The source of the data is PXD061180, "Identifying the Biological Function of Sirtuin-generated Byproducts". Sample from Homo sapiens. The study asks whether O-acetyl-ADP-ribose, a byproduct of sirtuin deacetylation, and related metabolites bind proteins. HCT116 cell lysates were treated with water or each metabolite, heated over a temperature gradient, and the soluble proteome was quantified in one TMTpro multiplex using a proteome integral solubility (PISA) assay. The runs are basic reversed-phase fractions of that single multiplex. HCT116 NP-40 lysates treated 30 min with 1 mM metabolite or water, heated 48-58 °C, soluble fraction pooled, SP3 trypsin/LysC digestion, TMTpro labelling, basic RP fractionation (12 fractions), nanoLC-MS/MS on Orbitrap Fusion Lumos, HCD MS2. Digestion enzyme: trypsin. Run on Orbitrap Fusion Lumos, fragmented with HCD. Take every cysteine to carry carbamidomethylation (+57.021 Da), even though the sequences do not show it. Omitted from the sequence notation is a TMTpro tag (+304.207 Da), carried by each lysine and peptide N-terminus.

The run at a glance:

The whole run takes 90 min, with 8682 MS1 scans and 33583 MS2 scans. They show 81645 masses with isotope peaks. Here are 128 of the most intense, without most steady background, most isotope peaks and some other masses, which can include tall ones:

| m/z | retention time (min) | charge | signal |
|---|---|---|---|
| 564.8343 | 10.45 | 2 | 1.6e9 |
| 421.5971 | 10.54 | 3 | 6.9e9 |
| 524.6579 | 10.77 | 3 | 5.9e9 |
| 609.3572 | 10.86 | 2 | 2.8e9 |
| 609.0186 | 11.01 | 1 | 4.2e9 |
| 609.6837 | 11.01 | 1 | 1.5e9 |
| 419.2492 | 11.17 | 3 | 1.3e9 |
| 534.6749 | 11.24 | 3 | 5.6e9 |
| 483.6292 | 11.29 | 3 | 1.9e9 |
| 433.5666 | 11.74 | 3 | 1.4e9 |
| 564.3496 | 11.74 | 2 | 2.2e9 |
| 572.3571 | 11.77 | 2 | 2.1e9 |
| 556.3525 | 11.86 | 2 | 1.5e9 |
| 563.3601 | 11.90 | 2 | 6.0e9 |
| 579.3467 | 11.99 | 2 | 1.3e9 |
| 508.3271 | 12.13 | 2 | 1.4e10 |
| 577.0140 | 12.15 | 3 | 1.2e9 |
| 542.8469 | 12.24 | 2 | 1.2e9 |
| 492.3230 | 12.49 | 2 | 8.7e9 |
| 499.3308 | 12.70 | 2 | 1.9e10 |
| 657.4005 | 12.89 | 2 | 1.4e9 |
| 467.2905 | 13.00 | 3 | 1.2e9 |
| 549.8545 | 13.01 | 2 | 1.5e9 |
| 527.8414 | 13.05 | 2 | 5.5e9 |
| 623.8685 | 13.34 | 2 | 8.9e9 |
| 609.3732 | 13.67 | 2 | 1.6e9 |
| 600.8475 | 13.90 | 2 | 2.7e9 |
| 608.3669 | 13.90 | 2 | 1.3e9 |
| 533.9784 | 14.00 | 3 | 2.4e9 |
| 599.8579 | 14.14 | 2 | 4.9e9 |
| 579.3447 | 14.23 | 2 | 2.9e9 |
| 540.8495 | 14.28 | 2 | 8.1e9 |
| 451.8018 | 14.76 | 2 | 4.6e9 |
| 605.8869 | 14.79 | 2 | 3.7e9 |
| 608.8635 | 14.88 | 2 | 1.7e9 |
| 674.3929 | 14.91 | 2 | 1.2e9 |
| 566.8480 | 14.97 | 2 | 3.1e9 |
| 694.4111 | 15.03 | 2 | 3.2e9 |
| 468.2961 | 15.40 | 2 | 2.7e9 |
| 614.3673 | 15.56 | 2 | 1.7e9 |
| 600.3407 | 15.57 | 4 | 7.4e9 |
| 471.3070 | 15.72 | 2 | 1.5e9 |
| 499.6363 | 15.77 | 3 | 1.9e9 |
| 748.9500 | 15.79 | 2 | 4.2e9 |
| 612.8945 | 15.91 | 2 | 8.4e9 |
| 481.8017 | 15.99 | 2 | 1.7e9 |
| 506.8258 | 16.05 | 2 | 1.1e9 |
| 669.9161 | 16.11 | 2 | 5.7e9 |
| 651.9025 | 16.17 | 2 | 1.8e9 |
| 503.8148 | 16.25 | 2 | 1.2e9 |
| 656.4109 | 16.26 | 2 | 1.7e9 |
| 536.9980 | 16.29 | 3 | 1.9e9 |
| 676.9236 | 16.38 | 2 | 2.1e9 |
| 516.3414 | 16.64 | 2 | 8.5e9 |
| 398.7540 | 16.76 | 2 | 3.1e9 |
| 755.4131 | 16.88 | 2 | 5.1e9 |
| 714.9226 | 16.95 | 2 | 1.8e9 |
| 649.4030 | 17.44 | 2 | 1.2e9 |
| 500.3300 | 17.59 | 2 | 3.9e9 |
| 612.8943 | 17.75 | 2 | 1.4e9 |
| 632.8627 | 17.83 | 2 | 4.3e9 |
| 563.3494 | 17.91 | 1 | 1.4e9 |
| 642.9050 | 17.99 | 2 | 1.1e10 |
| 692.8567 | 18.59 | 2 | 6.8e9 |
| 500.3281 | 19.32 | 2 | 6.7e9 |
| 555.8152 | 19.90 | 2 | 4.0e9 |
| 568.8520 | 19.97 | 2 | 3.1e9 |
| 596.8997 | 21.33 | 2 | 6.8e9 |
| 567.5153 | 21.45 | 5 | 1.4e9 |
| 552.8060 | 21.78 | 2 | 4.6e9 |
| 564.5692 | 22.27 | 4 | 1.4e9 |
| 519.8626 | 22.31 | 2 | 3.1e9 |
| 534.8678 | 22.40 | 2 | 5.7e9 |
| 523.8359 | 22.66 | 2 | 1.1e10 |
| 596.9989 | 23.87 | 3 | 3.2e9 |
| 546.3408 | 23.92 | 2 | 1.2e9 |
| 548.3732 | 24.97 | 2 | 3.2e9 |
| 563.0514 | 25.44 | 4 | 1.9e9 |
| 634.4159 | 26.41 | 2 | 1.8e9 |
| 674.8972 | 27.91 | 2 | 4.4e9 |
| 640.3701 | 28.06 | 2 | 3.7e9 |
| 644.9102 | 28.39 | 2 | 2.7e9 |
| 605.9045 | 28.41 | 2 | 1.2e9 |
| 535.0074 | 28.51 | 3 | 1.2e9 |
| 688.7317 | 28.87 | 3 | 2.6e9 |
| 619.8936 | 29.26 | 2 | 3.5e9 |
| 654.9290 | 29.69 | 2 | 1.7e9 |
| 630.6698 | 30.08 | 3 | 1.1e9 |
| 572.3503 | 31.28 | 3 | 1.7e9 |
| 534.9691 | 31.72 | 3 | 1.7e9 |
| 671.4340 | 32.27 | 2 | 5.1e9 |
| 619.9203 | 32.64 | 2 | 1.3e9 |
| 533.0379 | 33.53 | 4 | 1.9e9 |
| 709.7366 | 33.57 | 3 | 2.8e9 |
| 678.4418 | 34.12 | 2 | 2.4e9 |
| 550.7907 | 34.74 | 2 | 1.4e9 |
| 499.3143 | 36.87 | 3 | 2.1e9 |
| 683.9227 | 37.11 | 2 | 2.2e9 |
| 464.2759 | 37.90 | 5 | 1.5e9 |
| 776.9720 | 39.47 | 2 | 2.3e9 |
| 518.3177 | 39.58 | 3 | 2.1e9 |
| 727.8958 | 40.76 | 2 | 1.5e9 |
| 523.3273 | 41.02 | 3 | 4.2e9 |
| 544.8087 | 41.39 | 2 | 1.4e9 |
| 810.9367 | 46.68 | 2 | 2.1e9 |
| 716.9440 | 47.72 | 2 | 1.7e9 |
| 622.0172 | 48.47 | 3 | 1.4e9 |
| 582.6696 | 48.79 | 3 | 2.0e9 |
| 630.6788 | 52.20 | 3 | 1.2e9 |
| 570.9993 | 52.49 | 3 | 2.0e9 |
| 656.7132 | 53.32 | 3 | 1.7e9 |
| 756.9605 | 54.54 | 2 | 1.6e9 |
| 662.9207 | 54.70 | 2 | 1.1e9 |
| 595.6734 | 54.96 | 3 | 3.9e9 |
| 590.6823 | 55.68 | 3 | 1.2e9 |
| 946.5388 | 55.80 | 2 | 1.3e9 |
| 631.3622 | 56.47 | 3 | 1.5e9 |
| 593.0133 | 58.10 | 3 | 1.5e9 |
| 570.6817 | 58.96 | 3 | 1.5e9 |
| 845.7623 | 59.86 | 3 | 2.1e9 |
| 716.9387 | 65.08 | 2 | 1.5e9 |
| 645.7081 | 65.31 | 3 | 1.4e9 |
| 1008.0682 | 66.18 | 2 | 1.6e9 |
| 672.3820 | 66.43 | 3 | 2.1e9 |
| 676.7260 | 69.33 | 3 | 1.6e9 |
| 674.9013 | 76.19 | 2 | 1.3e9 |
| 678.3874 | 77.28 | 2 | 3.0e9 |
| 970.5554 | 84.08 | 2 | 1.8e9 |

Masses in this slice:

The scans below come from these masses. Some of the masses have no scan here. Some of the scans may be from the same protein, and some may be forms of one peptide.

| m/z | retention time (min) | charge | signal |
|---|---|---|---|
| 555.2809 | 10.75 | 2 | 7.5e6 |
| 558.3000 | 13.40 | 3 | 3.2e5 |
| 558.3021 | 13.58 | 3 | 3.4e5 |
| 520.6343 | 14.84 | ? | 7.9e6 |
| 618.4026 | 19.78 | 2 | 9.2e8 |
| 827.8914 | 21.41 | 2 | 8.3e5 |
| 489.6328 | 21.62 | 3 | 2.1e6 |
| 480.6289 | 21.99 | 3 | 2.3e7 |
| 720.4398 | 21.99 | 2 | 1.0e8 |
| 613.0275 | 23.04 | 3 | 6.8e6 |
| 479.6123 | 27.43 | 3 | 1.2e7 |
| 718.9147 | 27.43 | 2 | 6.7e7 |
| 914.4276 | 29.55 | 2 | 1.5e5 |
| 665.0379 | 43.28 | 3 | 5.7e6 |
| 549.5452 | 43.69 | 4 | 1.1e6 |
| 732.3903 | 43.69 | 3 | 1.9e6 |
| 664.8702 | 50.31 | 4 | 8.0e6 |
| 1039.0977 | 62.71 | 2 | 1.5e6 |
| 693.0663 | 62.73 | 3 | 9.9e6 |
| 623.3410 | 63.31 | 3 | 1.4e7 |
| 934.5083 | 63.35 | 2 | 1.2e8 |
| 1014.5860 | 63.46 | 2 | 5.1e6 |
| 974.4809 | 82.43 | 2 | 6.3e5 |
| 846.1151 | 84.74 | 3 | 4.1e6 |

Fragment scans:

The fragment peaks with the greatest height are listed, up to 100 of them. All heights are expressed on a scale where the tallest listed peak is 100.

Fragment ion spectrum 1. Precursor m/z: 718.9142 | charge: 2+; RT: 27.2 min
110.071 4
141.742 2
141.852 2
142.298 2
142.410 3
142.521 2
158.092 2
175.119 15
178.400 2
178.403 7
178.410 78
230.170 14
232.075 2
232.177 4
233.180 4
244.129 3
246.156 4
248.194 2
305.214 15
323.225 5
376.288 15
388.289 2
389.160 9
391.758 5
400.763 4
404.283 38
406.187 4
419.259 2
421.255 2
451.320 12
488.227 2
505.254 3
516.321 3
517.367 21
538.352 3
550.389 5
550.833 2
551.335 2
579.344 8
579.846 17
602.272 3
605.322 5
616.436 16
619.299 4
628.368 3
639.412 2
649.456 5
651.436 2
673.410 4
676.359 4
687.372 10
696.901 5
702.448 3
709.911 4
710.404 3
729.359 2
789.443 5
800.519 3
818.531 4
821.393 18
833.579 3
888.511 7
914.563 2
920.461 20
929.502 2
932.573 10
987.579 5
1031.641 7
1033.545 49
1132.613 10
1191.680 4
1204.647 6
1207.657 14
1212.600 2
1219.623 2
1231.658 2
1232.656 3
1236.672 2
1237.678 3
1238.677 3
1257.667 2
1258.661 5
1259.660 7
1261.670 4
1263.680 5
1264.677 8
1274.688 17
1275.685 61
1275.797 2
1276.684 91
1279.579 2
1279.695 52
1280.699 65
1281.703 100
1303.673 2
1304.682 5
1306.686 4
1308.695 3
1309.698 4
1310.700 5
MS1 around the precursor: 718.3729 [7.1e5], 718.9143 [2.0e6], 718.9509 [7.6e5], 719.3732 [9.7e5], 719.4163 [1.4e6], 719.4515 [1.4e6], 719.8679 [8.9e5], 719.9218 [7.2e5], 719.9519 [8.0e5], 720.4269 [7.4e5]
Call: VLVTTNVCAR
Conf.: 99%
Assigned peaks: y1 = 175.12; y2 = 246.16; y3 = 406.19; y4 = 505.25; y5 = 619.30; y7 = 821.39; y8 = 920.46; y9 = 1033.55; b1 = 404.28; b2 = 517.37; b3 = 616.44; b5 = 818.53; b6 = 932.57; b7 = 1031.64; b8 = 1191.68; y1-NH3 = 158.09; y3-NH3 = 389.16; y4-NH3 = 488.23; y5-NH3 = 602.27; b5-H2O = 800.52; b6-H2O = 914.56; a1 = 376.29; p-H2O 2+ = 709.91; p-NH3 2+ = 710.40; tag ion = 305.21

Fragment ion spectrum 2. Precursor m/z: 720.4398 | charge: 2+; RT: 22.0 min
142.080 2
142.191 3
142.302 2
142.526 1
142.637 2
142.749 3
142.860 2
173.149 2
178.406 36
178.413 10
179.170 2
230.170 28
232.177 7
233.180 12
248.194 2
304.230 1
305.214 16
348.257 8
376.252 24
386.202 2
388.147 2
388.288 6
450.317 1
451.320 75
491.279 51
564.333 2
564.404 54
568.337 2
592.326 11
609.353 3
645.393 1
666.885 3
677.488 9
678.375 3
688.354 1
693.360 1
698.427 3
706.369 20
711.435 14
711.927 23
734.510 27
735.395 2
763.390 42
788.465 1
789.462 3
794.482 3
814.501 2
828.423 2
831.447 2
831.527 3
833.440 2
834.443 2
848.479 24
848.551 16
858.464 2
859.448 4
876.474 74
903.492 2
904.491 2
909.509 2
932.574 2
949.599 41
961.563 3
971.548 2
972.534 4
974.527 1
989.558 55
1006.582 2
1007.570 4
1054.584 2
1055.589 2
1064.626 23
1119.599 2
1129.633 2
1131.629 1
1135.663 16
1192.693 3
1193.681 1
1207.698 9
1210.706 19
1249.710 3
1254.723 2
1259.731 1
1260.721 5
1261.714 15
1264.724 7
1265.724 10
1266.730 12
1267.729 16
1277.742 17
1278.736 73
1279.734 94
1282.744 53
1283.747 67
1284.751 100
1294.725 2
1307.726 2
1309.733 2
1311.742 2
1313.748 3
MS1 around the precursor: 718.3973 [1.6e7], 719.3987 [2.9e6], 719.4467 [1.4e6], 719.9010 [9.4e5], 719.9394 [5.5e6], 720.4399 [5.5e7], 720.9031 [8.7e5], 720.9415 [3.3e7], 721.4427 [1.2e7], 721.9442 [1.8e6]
Call: ADTNGIIK
Conf.: 99%
Assigned peaks: y1 = 451.32; y2 = 564.40; y3 = 677.49; y4 = 734.51; y5 = 848.55; y6 = 949.60; y7 = 1064.63; b1 = 376.25; b2 = 491.28; b3 = 592.33; b4 = 706.37; b5 = 763.39; b6 = 876.47; b7 = 989.56; y5-NH3 = 831.53; y6-NH3 = 932.57; b4-H2O = 688.35; b6-H2O = 858.46; b6-NH3 = 859.45; b7-H2O = 971.55; b7-NH3 = 972.53; a1 = 348.26; a3 = 564.33; a4 = 678.38; a5 = 735.40; a6 = 848.48; a7 = 961.56; p-H2O 2+ = 711.44; p-NH3 2+ = 711.93; internal TNGI = 386.20; internal DTNG = 388.15; tag ion = 305.21

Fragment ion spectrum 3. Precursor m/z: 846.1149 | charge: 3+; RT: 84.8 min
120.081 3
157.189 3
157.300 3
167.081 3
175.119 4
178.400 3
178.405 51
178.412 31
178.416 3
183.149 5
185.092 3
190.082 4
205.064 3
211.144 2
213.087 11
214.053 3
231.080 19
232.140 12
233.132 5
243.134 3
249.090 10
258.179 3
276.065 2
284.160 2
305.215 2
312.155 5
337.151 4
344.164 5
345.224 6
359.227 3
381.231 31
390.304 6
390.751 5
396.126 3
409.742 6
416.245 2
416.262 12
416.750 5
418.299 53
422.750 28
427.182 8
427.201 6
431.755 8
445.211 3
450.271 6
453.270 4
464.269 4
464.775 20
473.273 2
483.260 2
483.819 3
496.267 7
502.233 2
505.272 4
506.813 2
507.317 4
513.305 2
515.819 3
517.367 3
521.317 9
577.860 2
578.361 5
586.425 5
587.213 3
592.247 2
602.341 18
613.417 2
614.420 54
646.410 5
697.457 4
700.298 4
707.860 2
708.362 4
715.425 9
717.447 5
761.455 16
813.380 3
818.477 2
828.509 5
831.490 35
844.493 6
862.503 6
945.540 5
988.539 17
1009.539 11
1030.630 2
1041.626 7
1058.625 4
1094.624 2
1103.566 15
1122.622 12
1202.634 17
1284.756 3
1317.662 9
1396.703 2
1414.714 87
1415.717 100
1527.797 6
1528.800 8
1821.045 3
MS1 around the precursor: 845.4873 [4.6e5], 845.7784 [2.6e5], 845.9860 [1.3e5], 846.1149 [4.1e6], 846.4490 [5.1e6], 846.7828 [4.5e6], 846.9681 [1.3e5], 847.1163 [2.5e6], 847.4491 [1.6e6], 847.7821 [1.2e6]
Call: LPVM[Oxidation]TM[Oxidation]IPDVDCLLWAIGR
Conf.: 99%
Assigned peaks: y1 = 175.12; y2 = 232.14; y3 = 345.22; y4 = 416.26; y5 = 602.34; y6 = 715.43; y7 = 828.51; y8 = 988.54; y9 = 1103.57; y10 = 1202.63; y11 = 1317.66; y12 = 1414.71; y12 2+ = 707.86; y13 = 1527.80; b1 = 418.30; b3 = 614.42; b4 = 761.46; b5 = 862.50; b6 = 1009.54; b7 = 1122.62; y12-H2O = 1396.70; b4-CH4SO = 697.46; b5-H2O = 844.49; b6-CH4SO = 945.54; b7-CH4SO = 1058.63; a1 = 390.30; a3 = 586.43; a7 = 1094.62; internal PDV = 312.16; internal PVM[Oxidation] = 344.16; internal M[Oxidation]TM[Oxidation] = 396.13; internal PDVD = 427.18; internal PVM[Oxidation]T = 445.21; internal DCLL = 502.23; internal PDVDC = 587.21; internal PVM[Oxidation]TM[Oxidation] = 592.25; internal PDVDCL = 700.30; tag ion = 305.22; y12 M+1 = 1415.72; y13 M+1 = 1528.80

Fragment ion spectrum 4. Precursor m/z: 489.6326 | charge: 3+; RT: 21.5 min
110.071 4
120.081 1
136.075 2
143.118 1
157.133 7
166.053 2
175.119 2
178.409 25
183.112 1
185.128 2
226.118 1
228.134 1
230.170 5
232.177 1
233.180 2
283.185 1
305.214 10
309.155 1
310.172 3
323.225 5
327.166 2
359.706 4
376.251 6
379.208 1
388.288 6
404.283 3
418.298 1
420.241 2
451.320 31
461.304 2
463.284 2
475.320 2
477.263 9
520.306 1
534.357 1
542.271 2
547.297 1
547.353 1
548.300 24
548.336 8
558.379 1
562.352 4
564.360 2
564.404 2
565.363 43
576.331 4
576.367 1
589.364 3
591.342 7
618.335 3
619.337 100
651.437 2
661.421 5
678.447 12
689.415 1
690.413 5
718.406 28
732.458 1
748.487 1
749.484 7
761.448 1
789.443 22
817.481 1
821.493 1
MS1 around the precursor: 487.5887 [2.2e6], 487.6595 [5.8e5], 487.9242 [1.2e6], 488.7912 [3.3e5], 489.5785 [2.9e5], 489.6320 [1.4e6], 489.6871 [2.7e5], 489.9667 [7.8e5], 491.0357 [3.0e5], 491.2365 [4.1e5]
Call: GDAAVALNK
Conf.: 99%
Assigned peaks: y1 = 451.32; y2 = 565.36; y2 2+ = 283.19; y3 = 678.45; y4 = 749.48; b2 = 477.26; b3 = 548.30; b4 = 619.34; b5 = 718.41; b6 = 789.44; y2-H2O = 547.35; y2-NH3 = 548.34; y3-NH3 = 661.42; y4-NH3 = 732.46; a3 = 520.31; a4 = 591.34; a5 = 690.41; a6 = 761.45; internal AL-CO = 157.13; internal AL = 185.13; internal LN = 228.13; tag ion = 305.21

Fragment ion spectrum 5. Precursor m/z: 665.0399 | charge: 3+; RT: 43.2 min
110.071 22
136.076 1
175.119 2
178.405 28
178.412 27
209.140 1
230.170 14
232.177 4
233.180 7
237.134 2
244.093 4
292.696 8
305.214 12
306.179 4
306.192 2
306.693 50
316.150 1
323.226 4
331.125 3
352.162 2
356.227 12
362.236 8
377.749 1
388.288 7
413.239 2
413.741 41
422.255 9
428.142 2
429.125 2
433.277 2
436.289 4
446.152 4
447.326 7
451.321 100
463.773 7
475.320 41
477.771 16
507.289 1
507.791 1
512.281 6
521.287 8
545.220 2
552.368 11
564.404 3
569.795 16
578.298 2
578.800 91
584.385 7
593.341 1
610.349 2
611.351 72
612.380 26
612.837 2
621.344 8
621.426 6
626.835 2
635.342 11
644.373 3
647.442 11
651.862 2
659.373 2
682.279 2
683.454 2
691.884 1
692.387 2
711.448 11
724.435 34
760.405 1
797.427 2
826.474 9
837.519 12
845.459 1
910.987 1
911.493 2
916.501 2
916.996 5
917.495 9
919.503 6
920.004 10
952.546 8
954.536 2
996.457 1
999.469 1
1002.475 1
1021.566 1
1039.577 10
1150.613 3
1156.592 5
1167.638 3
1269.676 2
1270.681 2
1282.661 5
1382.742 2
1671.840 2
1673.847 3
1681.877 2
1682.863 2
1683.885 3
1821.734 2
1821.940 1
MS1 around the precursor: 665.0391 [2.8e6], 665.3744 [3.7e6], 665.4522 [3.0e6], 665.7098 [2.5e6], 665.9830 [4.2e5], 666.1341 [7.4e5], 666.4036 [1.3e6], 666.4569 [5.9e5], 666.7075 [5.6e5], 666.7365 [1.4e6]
Call: GIHVDQSDLLCK
Conf.: 99%
Assigned peaks: y1 = 451.32; y2 = 611.35; y2 2+ = 306.18; y3 = 724.44; y4 = 837.52; y5 = 952.55; y6 = 1039.58; y7 = 1167.64; y8 = 1282.66; b1 = 362.24; b2 = 475.32; b3 = 612.38; b3 2+ = 306.69; b4 = 711.45; b4 2+ = 356.23; b5 = 826.47; b5 2+ = 413.74; b6 = 954.54; b6 2+ = 477.77; b7 2+ = 521.29; b8 = 1156.59; b8 2+ = 578.80; b9 = 1269.68; b9 2+ = 635.34; b10 2+ = 691.88; y2-H2O = 593.34; y6-H2O = 1021.57; y7-NH3 = 1150.61; b7-H2O 2+ = 512.28; b8-H2O 2+ = 569.80; a2 = 447.33; a3 = 584.39; a4 = 683.45; internal HV-CO = 209.14; internal HV = 237.13; internal DQ = 244.09; internal SDL = 316.15; internal DQS = 331.13; internal HVD = 352.16; internal DQSD = 446.15; imm. H = 110.07; tag ion = 305.21; b10 2+ M+1 = 692.39; b9 M+1 = 1270.68

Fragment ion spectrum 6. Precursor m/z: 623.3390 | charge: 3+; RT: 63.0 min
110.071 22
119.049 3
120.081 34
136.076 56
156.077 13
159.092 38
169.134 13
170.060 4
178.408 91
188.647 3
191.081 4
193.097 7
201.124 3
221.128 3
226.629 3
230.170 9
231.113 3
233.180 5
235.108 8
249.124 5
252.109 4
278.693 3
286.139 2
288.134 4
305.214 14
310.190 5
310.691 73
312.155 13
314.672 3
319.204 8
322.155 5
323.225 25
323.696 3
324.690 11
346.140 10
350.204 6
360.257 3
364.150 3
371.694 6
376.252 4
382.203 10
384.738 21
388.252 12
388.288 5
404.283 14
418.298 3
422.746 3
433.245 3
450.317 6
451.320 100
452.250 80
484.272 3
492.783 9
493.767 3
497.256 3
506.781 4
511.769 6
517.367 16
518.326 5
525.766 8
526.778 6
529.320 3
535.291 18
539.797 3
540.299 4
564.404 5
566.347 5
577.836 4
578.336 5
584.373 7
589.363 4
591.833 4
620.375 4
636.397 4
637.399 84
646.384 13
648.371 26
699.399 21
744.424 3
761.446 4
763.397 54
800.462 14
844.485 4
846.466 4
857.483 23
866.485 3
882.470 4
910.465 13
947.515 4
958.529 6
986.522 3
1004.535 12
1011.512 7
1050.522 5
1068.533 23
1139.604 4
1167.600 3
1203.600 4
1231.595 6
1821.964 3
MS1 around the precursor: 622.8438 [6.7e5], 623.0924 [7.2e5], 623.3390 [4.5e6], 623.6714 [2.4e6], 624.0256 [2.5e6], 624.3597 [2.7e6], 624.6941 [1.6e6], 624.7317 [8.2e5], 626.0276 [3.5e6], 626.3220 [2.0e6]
Call: M[Oxidation]PVDFTGYWK
Conf.: 90%
Assigned peaks: y1 = 451.32; y2 = 637.40; y2 2+ = 319.20; y3 = 800.46; y4 = 857.48; y5 = 958.53; b1 = 452.25; b3 = 648.37; b4 = 763.40; b5 = 910.47; b6 = 1011.51; b7 = 1068.53; b8 = 1231.60; y2-NH3 2+ = 310.69; y7-NH3 = 1203.60; b3-CH4SO = 584.37; b4-CH4SO = 699.40; b5-CH4SO = 846.47; b6-CH4SO = 947.52; b7-CH4SO = 1004.54; b7-H2O = 1050.52; b8-CH4SO = 1167.60; a3 = 620.38; a5 = 882.47; internal FT-CO = 221.13; internal FT-H2O = 231.11; internal FT = 249.12; internal PVD = 312.16; internal DFT-H2O = 346.14; internal DFT = 364.15; imm. F = 120.08; imm. Y = 136.08; imm. W = 159.09; tag ion = 305.21

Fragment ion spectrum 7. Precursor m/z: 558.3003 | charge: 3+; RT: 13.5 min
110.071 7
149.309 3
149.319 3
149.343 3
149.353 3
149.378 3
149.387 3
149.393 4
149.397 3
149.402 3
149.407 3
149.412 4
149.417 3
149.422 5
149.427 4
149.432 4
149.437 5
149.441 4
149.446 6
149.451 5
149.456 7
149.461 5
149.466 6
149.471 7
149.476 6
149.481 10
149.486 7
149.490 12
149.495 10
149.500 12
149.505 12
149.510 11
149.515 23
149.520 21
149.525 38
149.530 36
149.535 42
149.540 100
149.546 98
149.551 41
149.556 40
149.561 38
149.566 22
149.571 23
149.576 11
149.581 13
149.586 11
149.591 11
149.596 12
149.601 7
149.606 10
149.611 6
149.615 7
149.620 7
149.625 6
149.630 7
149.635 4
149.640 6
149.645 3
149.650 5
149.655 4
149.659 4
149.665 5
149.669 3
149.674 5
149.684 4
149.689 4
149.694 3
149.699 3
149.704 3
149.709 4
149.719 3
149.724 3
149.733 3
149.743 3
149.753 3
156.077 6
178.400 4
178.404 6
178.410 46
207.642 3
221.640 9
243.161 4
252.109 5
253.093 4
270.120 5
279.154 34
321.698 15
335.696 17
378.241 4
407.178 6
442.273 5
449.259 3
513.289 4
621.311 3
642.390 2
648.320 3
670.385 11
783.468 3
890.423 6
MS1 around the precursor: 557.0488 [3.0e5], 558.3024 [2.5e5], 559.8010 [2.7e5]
Call: HDLINQLQHNH
Conf.: 85%
Assigned peaks: y1 = 156.08; y2 = 270.12; y3 = 407.18; y5 = 648.32; y7 = 890.42; b1 = 442.27; b1 2+ = 221.64; b2 2+ = 279.15; b3 = 670.39; b3 2+ = 335.70; b4 = 783.47; b5 2+ = 449.26; b6 2+ = 513.29; y2-H2O = 252.11; y2-NH3 = 253.09; a3 = 642.39; imm. H = 110.07

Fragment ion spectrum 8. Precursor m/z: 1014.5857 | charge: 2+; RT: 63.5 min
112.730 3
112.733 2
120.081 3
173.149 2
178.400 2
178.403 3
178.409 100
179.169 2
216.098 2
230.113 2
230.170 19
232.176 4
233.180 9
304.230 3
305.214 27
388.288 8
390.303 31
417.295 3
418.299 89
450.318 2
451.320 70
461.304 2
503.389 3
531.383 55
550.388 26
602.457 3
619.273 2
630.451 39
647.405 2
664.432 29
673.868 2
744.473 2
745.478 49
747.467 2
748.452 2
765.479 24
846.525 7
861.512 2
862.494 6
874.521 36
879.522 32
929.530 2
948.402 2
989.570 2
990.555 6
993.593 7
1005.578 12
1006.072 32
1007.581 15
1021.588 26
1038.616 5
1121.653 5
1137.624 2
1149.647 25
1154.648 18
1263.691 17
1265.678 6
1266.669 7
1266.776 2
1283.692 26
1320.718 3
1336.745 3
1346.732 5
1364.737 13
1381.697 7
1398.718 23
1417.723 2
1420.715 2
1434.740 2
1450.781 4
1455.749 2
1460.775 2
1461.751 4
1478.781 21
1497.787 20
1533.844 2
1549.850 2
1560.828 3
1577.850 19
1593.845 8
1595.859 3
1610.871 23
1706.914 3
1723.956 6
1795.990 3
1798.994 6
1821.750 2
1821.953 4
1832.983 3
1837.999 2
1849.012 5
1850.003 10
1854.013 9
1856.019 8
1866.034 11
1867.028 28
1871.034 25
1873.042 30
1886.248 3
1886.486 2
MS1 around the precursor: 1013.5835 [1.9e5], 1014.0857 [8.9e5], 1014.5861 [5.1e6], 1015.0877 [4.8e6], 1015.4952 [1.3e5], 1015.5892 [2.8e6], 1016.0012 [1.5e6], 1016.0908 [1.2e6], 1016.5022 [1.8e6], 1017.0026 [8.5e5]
Call: IIVDEFQNTNVK
Conf.: 99%
Assigned peaks: y1 = 451.32; y2 = 550.39; y3 = 664.43; y4 = 765.48; y5 = 879.52; y6 = 1007.58; y7 = 1154.65; y8 = 1283.69; y9 = 1398.72; y10 = 1497.79; y11 = 1610.87; b1 = 418.30; b2 = 531.38; b3 = 630.45; b4 = 745.48; b5 = 874.52; b6 = 1021.59; b7 = 1149.65; b8 = 1263.69; b9 = 1364.74; b10 = 1478.78; b11 = 1577.85; y3-NH3 = 647.41; y4-H2O = 747.47; y4-NH3 = 748.45; y5-H2O = 861.51; y5-NH3 = 862.49; y6-H2O = 989.57; y6-NH3 = 990.56; y7-NH3 = 1137.62; y8-H2O = 1265.68; y8-NH3 = 1266.67; y9-NH3 = 1381.70; y11-NH3 = 1593.85; b9-H2O = 1346.73; b10-H2O = 1460.78; b10-NH3 = 1461.75; b11-NH3 = 1560.83; a1 = 390.30; a2 = 503.39; a3 = 602.46; a5 = 846.53; a6 = 993.59; a7 = 1121.65; a9 = 1336.75; a10 = 1450.78; a11 = 1549.85; p-H2O 2+ = 1005.58; p-NH3 2+ = 1006.07; internal NT = 216.10; imm. F = 120.08; tag ion = 305.21

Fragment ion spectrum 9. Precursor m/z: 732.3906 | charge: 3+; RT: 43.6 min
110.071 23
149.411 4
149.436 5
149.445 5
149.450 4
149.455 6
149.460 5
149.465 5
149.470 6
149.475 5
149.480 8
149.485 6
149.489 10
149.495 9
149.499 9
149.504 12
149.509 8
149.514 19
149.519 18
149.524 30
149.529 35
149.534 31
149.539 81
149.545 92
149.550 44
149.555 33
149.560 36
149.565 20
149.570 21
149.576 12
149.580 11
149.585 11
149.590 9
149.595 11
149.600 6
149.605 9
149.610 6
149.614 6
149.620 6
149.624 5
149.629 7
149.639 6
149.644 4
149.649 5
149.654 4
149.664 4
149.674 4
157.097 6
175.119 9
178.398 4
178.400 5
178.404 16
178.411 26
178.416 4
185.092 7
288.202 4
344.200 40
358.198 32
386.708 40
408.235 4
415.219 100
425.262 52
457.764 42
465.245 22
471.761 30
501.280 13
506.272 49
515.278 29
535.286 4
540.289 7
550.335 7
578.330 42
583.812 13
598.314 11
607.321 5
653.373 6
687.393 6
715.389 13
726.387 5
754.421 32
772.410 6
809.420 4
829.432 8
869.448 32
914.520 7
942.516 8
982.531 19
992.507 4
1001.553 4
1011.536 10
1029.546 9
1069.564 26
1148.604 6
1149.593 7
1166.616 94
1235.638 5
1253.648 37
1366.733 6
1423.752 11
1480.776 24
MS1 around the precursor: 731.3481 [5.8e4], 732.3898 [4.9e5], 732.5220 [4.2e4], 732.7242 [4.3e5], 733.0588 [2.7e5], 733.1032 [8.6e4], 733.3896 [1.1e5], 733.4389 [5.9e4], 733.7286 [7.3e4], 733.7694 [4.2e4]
Call: CLHGGLSPSIDTLDHIR
Conf.: 99%
Assigned peaks: y1 = 175.12; y2 = 288.20; y3 = 425.26; y4 = 540.29; y5 = 653.37; y6 = 754.42; y7 = 869.45; y8 = 982.53; y9 = 1069.56; y9 2+ = 535.29; y10 = 1166.62; y10 2+ = 583.81; y11 = 1253.65; y12 = 1366.73; y13 = 1423.75; y14 = 1480.78; y15 2+ = 809.42; b1 = 465.25; b2 = 578.33; b3 = 715.39; b3 2+ = 358.20; b4 = 772.41; b4 2+ = 386.71; b5 = 829.43; b5 2+ = 415.22; b6 = 942.52; b6 2+ = 471.76; b7 = 1029.55; b7 2+ = 515.28; b9 2+ = 607.32; y3-NH3 = 408.24; y10-H2O = 1148.60; y10-NH3 = 1149.59; y11-H2O = 1235.64; b7-H2O = 1011.54; b7-H2O 2+ = 506.27; b9-H2O 2+ = 598.31; a2 = 550.34; a3 = 687.39; a6 = 914.52; a7 = 1001.55; p-H2O 3+ = 726.39; internal SP-CO = 157.10; internal SP = 185.09; imm. H = 110.07

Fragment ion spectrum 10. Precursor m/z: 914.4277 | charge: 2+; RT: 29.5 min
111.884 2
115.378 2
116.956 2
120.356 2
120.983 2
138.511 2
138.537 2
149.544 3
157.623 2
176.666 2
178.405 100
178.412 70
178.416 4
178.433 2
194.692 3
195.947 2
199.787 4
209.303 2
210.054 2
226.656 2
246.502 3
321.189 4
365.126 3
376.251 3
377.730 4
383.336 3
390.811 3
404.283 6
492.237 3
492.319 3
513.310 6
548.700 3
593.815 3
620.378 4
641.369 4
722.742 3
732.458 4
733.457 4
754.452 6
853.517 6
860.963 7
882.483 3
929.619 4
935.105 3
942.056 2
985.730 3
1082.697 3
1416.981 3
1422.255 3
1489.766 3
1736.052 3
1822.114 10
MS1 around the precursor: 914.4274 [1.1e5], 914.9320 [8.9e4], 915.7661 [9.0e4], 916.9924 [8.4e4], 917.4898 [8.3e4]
Call: AHQLVM[Oxidation]EGYNWC
Conf.: 90%
Assigned peaks: y2 = 365.13; b1 = 376.25; b2 = 513.31; b3 = 641.37; b4 = 754.45; b5 = 853.52; b8 2+ = 593.82

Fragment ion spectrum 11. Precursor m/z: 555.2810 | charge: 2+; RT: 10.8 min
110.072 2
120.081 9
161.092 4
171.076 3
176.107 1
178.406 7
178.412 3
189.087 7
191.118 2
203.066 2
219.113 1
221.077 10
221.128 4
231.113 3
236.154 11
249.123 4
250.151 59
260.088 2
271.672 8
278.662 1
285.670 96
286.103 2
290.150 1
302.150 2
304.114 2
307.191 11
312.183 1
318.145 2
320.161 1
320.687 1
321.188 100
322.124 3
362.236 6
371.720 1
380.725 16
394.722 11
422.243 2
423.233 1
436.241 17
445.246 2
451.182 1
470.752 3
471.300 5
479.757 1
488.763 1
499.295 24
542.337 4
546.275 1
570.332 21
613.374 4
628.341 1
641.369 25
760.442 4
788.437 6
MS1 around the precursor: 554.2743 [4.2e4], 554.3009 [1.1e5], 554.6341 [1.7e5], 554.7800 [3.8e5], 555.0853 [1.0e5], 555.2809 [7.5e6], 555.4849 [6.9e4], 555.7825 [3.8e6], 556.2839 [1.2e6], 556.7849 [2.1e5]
Call: GHAAFTSD
Conf.: 99%
Assigned peaks: y2 = 221.08; y3 = 322.12; b1 = 362.24; b2 = 499.30; b3 = 570.33; b4 = 641.37; b4 2+ = 321.19; b5 = 788.44; b5 2+ = 394.72; b6 2+ = 445.25; b7 2+ = 488.76; y2-H2O = 203.07; y3-H2O = 304.11; y4-H2O = 451.18; b4-H2O 2+ = 312.18; b6-H2O 2+ = 436.24; b7-H2O 2+ = 479.76; a2 = 471.30; a3 = 542.34; a4 = 613.37; a5 = 760.44; p-H2O 2+ = 546.28; internal TS-CO = 161.09; internal TS-H2O = 171.08; internal TS = 189.09; internal AF-CO = 191.12; internal AF = 219.11; internal FT-CO = 221.13; internal FT-H2O = 231.11; internal FT = 249.12; internal AAF = 290.15; internal AFT-H2O = 302.15; internal AFT = 320.16; imm. H = 110.07; imm. F = 120.08

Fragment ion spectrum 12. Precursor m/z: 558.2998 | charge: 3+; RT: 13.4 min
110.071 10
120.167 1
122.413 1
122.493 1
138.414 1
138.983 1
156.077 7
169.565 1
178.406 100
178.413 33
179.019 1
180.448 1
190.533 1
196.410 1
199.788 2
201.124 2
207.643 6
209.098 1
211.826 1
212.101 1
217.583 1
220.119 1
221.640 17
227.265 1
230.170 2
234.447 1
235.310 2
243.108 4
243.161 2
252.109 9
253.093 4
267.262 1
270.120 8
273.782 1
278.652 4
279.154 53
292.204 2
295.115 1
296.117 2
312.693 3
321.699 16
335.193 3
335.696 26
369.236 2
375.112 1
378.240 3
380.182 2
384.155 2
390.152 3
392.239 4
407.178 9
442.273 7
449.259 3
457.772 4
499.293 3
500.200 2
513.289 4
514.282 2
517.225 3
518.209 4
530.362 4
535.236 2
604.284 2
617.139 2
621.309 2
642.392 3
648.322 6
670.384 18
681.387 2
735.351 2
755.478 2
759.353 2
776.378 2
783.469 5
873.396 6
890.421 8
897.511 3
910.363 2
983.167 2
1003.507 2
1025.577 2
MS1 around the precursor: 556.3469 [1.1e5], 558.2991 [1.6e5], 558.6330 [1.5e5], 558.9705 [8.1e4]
The same precursor as scan 7 and at about the same time. Shared peaks include that scan's b4, b5 2+, b6 2+, y1, y2, y3, y5 and y7.
Call: HDLINQLQHNH
Conf.: 99%
Assigned peaks: y1 = 156.08; y2 = 270.12; y3 = 407.18; y4 = 535.24; y5 = 648.32; y6 = 776.38; y7 = 890.42; y8 = 1003.51; b1 = 442.27; b1 2+ = 221.64; b2 2+ = 279.15; b3 = 670.38; b3 2+ = 335.70; b4 = 783.47; b4 2+ = 392.24; b5 = 897.51; b5 2+ = 449.26; b6 = 1025.58; b6 2+ = 513.29; y2-H2O = 252.11; y2-NH3 = 253.09; y3-NH3 = 390.15; y4-H2O = 517.23; y4-NH3 = 518.21; y6-NH3 = 759.35; y6-NH3 2+ = 380.18; y7-NH3 = 873.40; a3 = 642.39; a4 = 755.48; internal NQ = 243.11; imm. H = 110.07

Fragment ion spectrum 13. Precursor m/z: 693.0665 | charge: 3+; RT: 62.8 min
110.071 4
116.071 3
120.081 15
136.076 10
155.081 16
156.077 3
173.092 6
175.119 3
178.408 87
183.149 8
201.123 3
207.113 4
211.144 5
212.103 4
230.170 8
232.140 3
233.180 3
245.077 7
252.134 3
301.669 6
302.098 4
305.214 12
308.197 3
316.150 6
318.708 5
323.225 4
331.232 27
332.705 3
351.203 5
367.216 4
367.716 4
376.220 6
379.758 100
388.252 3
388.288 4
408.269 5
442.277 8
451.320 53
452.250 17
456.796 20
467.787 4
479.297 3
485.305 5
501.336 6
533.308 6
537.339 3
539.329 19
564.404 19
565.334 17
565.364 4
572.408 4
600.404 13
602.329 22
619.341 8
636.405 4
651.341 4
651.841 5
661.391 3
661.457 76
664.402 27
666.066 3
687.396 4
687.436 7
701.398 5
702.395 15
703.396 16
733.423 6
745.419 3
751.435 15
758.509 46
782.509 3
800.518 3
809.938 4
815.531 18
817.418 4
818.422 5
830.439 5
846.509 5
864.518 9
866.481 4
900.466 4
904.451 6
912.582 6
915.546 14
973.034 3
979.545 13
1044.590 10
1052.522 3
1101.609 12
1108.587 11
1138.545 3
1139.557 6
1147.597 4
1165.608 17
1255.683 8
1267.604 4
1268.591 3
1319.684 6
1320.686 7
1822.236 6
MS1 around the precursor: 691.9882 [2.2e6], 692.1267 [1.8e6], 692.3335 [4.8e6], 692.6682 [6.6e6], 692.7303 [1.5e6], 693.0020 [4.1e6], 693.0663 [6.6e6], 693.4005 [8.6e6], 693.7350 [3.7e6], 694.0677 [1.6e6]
Call: M[Oxidation]LVSLDEGPGPPIK
Conf.: 99%
Assigned peaks: y1 = 451.32; y2 = 564.40; y3 = 661.46; y3 2+ = 331.23; y4 = 758.51; y4 2+ = 379.76; y5 = 815.53; y5 2+ = 408.27; y6 = 912.58; y6 2+ = 456.80; y7 2+ = 485.31; b1 = 452.25; b2 = 565.33; b3 = 664.40; b4 = 751.44; b5 = 864.52; b6 = 979.55; b7 = 1108.59; b8 = 1165.61; b10 = 1319.68; b2-CH4SO = 501.34; b3-CH4SO = 600.40; b4-CH4SO = 687.44; b4-H2O = 733.42; b5-CH4SO = 800.52; b5-H2O = 846.51; b6-CH4SO = 915.55; b7-CH4SO = 1044.59; b8-CH4SO = 1101.61; b8-H2O = 1147.60; b10-CH4SO = 1255.68; a2 = 537.34; a3 = 636.41; p-NH3 3+ = 687.40; internal GP = 155.08; internal PI-CO = 183.15; internal SL = 201.12; internal PI = 211.14; internal GPG = 212.10; internal DE = 245.08; internal PGP = 252.13; internal DEG = 302.10; internal PPI = 308.20; internal SLD = 316.15; tag ion = 305.21; b10 M+1 = 1320.69

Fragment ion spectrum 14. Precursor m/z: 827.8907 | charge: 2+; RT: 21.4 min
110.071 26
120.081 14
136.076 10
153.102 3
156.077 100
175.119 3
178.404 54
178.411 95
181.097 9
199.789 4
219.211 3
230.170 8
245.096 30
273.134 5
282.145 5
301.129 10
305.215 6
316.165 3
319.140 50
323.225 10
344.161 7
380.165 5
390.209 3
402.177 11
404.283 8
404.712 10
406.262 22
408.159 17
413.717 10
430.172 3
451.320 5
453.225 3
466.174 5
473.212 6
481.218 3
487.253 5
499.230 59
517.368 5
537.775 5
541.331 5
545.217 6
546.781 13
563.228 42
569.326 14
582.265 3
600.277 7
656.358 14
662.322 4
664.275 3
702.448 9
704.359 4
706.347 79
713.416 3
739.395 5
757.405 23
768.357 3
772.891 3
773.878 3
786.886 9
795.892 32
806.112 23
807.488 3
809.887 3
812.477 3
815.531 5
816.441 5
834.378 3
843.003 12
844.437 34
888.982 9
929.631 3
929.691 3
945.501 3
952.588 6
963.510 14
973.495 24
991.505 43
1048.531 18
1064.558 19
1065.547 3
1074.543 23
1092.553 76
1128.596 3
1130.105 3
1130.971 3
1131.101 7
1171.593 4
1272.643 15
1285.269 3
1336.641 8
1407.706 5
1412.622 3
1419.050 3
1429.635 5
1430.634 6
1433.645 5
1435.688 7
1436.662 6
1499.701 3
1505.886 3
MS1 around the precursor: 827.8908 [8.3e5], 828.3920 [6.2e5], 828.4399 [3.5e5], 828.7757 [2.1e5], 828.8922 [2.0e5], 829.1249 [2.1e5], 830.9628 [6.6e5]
Call: TYSTSFTPM[Oxidation]YH
Conf.: 99%
Assigned peaks: y1 = 156.08; y2 = 319.14; y3 = 466.17; y4 = 563.23; y5 = 664.28; b1 = 406.26; b2 = 569.33; b3 = 656.36; b4 = 757.41; b5 = 844.44; b6 = 991.51; b7 = 1092.55; b9 = 1336.64; b10 = 1499.70; y2-H2O = 301.13; y3-CH4SO = 402.18; y4-CH4SO = 499.23; y4-H2O = 545.22; y5-CH4SO = 600.28; y7-CH4SO = 834.38; b4-H2O = 739.40; b6-H2O = 973.50; b7-H2O = 1074.54; b8-H2O = 1171.59; b9-CH4SO = 1272.64; a2 = 541.33; a5 = 816.44; a6 = 963.51; a7 = 1064.56; p-CH4SO 2+ = 795.89; internal PM[Oxidation] = 245.10; internal PM[Oxidation]Y = 408.16; imm. H = 110.07; imm. F = 120.08; imm. Y = 136.08; tag ion = 305.22

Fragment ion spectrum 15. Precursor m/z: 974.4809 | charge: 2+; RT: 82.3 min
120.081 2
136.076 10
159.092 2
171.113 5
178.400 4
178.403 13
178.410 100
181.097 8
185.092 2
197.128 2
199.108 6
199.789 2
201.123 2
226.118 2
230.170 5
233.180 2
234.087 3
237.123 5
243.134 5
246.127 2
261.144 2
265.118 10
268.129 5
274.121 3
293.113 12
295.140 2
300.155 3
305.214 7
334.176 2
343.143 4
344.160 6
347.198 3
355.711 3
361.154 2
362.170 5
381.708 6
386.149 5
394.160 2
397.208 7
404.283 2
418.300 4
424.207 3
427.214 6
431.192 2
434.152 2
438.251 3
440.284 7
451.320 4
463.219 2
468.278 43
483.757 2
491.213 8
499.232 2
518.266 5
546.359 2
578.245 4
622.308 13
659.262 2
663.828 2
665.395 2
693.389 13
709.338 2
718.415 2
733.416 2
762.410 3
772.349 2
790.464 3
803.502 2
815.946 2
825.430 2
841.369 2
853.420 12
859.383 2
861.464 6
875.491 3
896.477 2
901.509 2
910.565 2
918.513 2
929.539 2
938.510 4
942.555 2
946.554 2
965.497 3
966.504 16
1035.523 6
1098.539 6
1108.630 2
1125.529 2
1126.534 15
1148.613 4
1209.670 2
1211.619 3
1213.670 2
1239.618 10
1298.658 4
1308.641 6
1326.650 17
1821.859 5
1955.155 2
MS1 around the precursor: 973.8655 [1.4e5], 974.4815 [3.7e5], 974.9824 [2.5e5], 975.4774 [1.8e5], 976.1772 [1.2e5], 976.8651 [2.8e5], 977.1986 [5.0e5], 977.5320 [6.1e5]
Call: YPQCLCLSPTYEL
Conf.: 99%
Assigned peaks: y2 = 261.14; y3 = 424.21; y5 = 622.31; y6 = 709.34; b1 = 468.28; b3 = 693.39; b4 = 853.42; b5 = 966.50; b6 = 1126.53; b7 = 1239.62; b8 = 1326.65; y2-H2O = 243.13; b8-H2O = 1308.64; a1 = 440.28; a3 = 665.40; a4 = 825.43; a5 = 938.51; a6 = 1098.54; a7 = 1211.62; a8 = 1298.66; internal CLS-H2O = 343.14; internal PTY-H2O = 344.16; internal CLS = 361.15; internal PTY = 362.17; internal PQC = 386.15; internal TYE = 394.16; internal CLC = 434.15; internal PTYE = 491.21; internal PQCL = 499.23; internal PQCLC = 659.26; internal PQCLCL = 772.35; imm. Y = 136.08; tag ion = 305.21

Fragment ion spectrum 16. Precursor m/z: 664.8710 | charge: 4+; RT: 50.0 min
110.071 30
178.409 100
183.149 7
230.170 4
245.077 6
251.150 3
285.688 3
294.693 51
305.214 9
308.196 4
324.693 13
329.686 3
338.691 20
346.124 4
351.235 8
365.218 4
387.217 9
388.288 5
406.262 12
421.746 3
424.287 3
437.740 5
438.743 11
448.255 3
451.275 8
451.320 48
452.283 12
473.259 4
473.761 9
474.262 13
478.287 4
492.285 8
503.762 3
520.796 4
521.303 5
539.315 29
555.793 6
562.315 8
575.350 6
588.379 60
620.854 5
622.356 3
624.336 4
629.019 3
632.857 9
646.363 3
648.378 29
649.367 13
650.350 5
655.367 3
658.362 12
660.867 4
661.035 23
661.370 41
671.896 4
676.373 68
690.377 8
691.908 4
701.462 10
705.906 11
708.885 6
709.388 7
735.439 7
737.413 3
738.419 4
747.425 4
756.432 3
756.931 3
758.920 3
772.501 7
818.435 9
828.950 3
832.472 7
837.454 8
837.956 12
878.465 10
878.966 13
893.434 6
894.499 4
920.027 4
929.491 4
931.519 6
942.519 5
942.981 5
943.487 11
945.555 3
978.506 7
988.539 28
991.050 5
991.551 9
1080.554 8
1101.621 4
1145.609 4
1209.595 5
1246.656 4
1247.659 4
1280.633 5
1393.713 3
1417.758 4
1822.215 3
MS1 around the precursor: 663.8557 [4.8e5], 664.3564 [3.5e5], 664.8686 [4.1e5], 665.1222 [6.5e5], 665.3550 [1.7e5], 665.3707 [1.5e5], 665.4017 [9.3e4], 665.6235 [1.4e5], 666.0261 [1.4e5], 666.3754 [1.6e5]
Call: FSHPPIGTVGLTEDEAIHK
Conf.: 99%
Assigned peaks: y1 = 451.32; y2 = 588.38; y2 2+ = 294.69; y3 = 701.46; y3 2+ = 351.24; y4 = 772.50; y5 2+ = 451.28; y7 = 1145.61; y8 = 1246.66; y10 2+ = 708.89; y13 2+ = 837.45; y15 2+ = 942.52; y16 2+ = 991.05; y16 3+ = 661.04; b1 = 452.28; b2 = 539.32; b3 = 676.37; b3 2+ = 338.69; b4 2+ = 387.22; b6 2+ = 492.29; b7 2+ = 520.80; b9 2+ = 620.85; b10 2+ = 649.37; b11 2+ = 705.91; b12 2+ = 756.43; b14 2+ = 878.47; b15 2+ = 942.98; b16 2+ = 978.51; b2-H2O = 521.30; b3-H2O = 658.36; b3-H2O 2+ = 329.69; b8-H2O 2+ = 562.32; b12-H2O 2+ = 747.43; a1 = 424.29; a3 = 648.38; internal ED = 245.08; internal IH = 251.15; internal PPI = 308.20; internal TED = 346.12; internal PPIG = 365.22; imm. H = 110.07; tag ion = 305.21; y16 3+ M+1 = 661.37; y10 2+ M+1 = 709.39; b12 2+ M+1 = 756.93; y13 2+ M+1 = 837.96; b14 2+ M+1 = 878.97; y16 2+ M+1 = 991.55; y8 M+1 = 1247.66

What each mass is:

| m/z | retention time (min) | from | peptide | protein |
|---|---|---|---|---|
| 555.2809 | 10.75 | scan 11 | GHAAFTSD | GSR |
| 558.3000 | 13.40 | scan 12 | HDLINQLQHNH | USP9X |
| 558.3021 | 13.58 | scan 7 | HDLINQLQHNH | USP9X |
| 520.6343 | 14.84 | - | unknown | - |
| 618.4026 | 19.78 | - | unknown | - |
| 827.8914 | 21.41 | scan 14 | TYSTSFTPM[Oxidation]YH | GSR |
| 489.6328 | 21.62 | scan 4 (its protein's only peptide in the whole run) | GDAAVALNK | RAB17 (rests on one peptide) |
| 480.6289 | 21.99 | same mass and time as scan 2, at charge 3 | ADTNGIIK | DDX19A |
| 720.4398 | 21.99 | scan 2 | ADTNGIIK | DDX19A |
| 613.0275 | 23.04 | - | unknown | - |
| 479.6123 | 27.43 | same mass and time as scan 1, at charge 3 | VLVTTNVCAR | DDX19A (or a close relative) |
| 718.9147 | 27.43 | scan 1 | VLVTTNVCAR | DDX19A (or a close relative) |
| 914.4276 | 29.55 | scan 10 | AHQLVM[Oxidation]EGYNWC | PPP2CA (or a close relative) |
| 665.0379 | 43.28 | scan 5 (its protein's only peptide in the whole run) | GIHVDQSDLLCK | RABGEF1 (rests on one peptide) |
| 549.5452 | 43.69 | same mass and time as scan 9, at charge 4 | CLHGGLSPSIDTLDHIR | PPP2CA (or a close relative) |
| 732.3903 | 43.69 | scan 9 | CLHGGLSPSIDTLDHIR | PPP2CA (or a close relative) |
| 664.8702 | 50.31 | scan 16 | FSHPPIGTVGLTEDEAIHK | GSR |
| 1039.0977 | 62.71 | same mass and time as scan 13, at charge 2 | M[Oxidation]LVSLDEGPGPPIK | USP9X (or a close relative) |
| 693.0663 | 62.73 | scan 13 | M[Oxidation]LVSLDEGPGPPIK | USP9X (or a close relative) |
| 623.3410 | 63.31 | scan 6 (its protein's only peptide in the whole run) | M[Oxidation]PVDFTGYWK | RBP1 (rests on one peptide) |
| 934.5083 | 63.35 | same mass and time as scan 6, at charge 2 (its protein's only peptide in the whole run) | M[Oxidation]PVDFTGYWK | RBP1 (rests on one peptide) |
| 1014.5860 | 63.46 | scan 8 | IIVDEFQNTNVK | GSR |
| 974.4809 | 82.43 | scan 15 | YPQCLCLSPTYEL | DDX19A (or a close relative) |
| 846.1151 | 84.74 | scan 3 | LPVM[Oxidation]TM[Oxidation]IPDVDCLLWAIGR | GSR |

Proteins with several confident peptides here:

- Scans 1, 2 and 15: 3 peptides of ATP-dependent RNA helicase DDX19A (DDX19A, Q9NUU7). These scans cover residues 32-39, 161-173 and 385-394 of its 478 residues. 2 of the peptides could also come from a close relative.
- Scans 3, 8, 11, 14 and 16: 5 peptides of Glutathione reductase, mitochondrial (GSR, P00390). These scans cover residues 172-179, 317-335, 357-368, 416-434 and 442-452 of its 522 residues.
- Scans 7, 12 and 13: 2 peptides of Ubiquitin carboxyl-terminal hydrolase 9X (USP9X, Q93008). These scans cover residues 600-610 and 2206-2219 of its 2554 residues. 1 of the peptides could also come from a close relative.
- Scans 9 and 10: 2 peptides of Serine/threonine-protein phosphatase 2A catalytic subunit alpha isoform (PPP2CA, P67775). These scans cover residues 165-181 and 240-251 of its 309 residues. Each could also come from a close relative.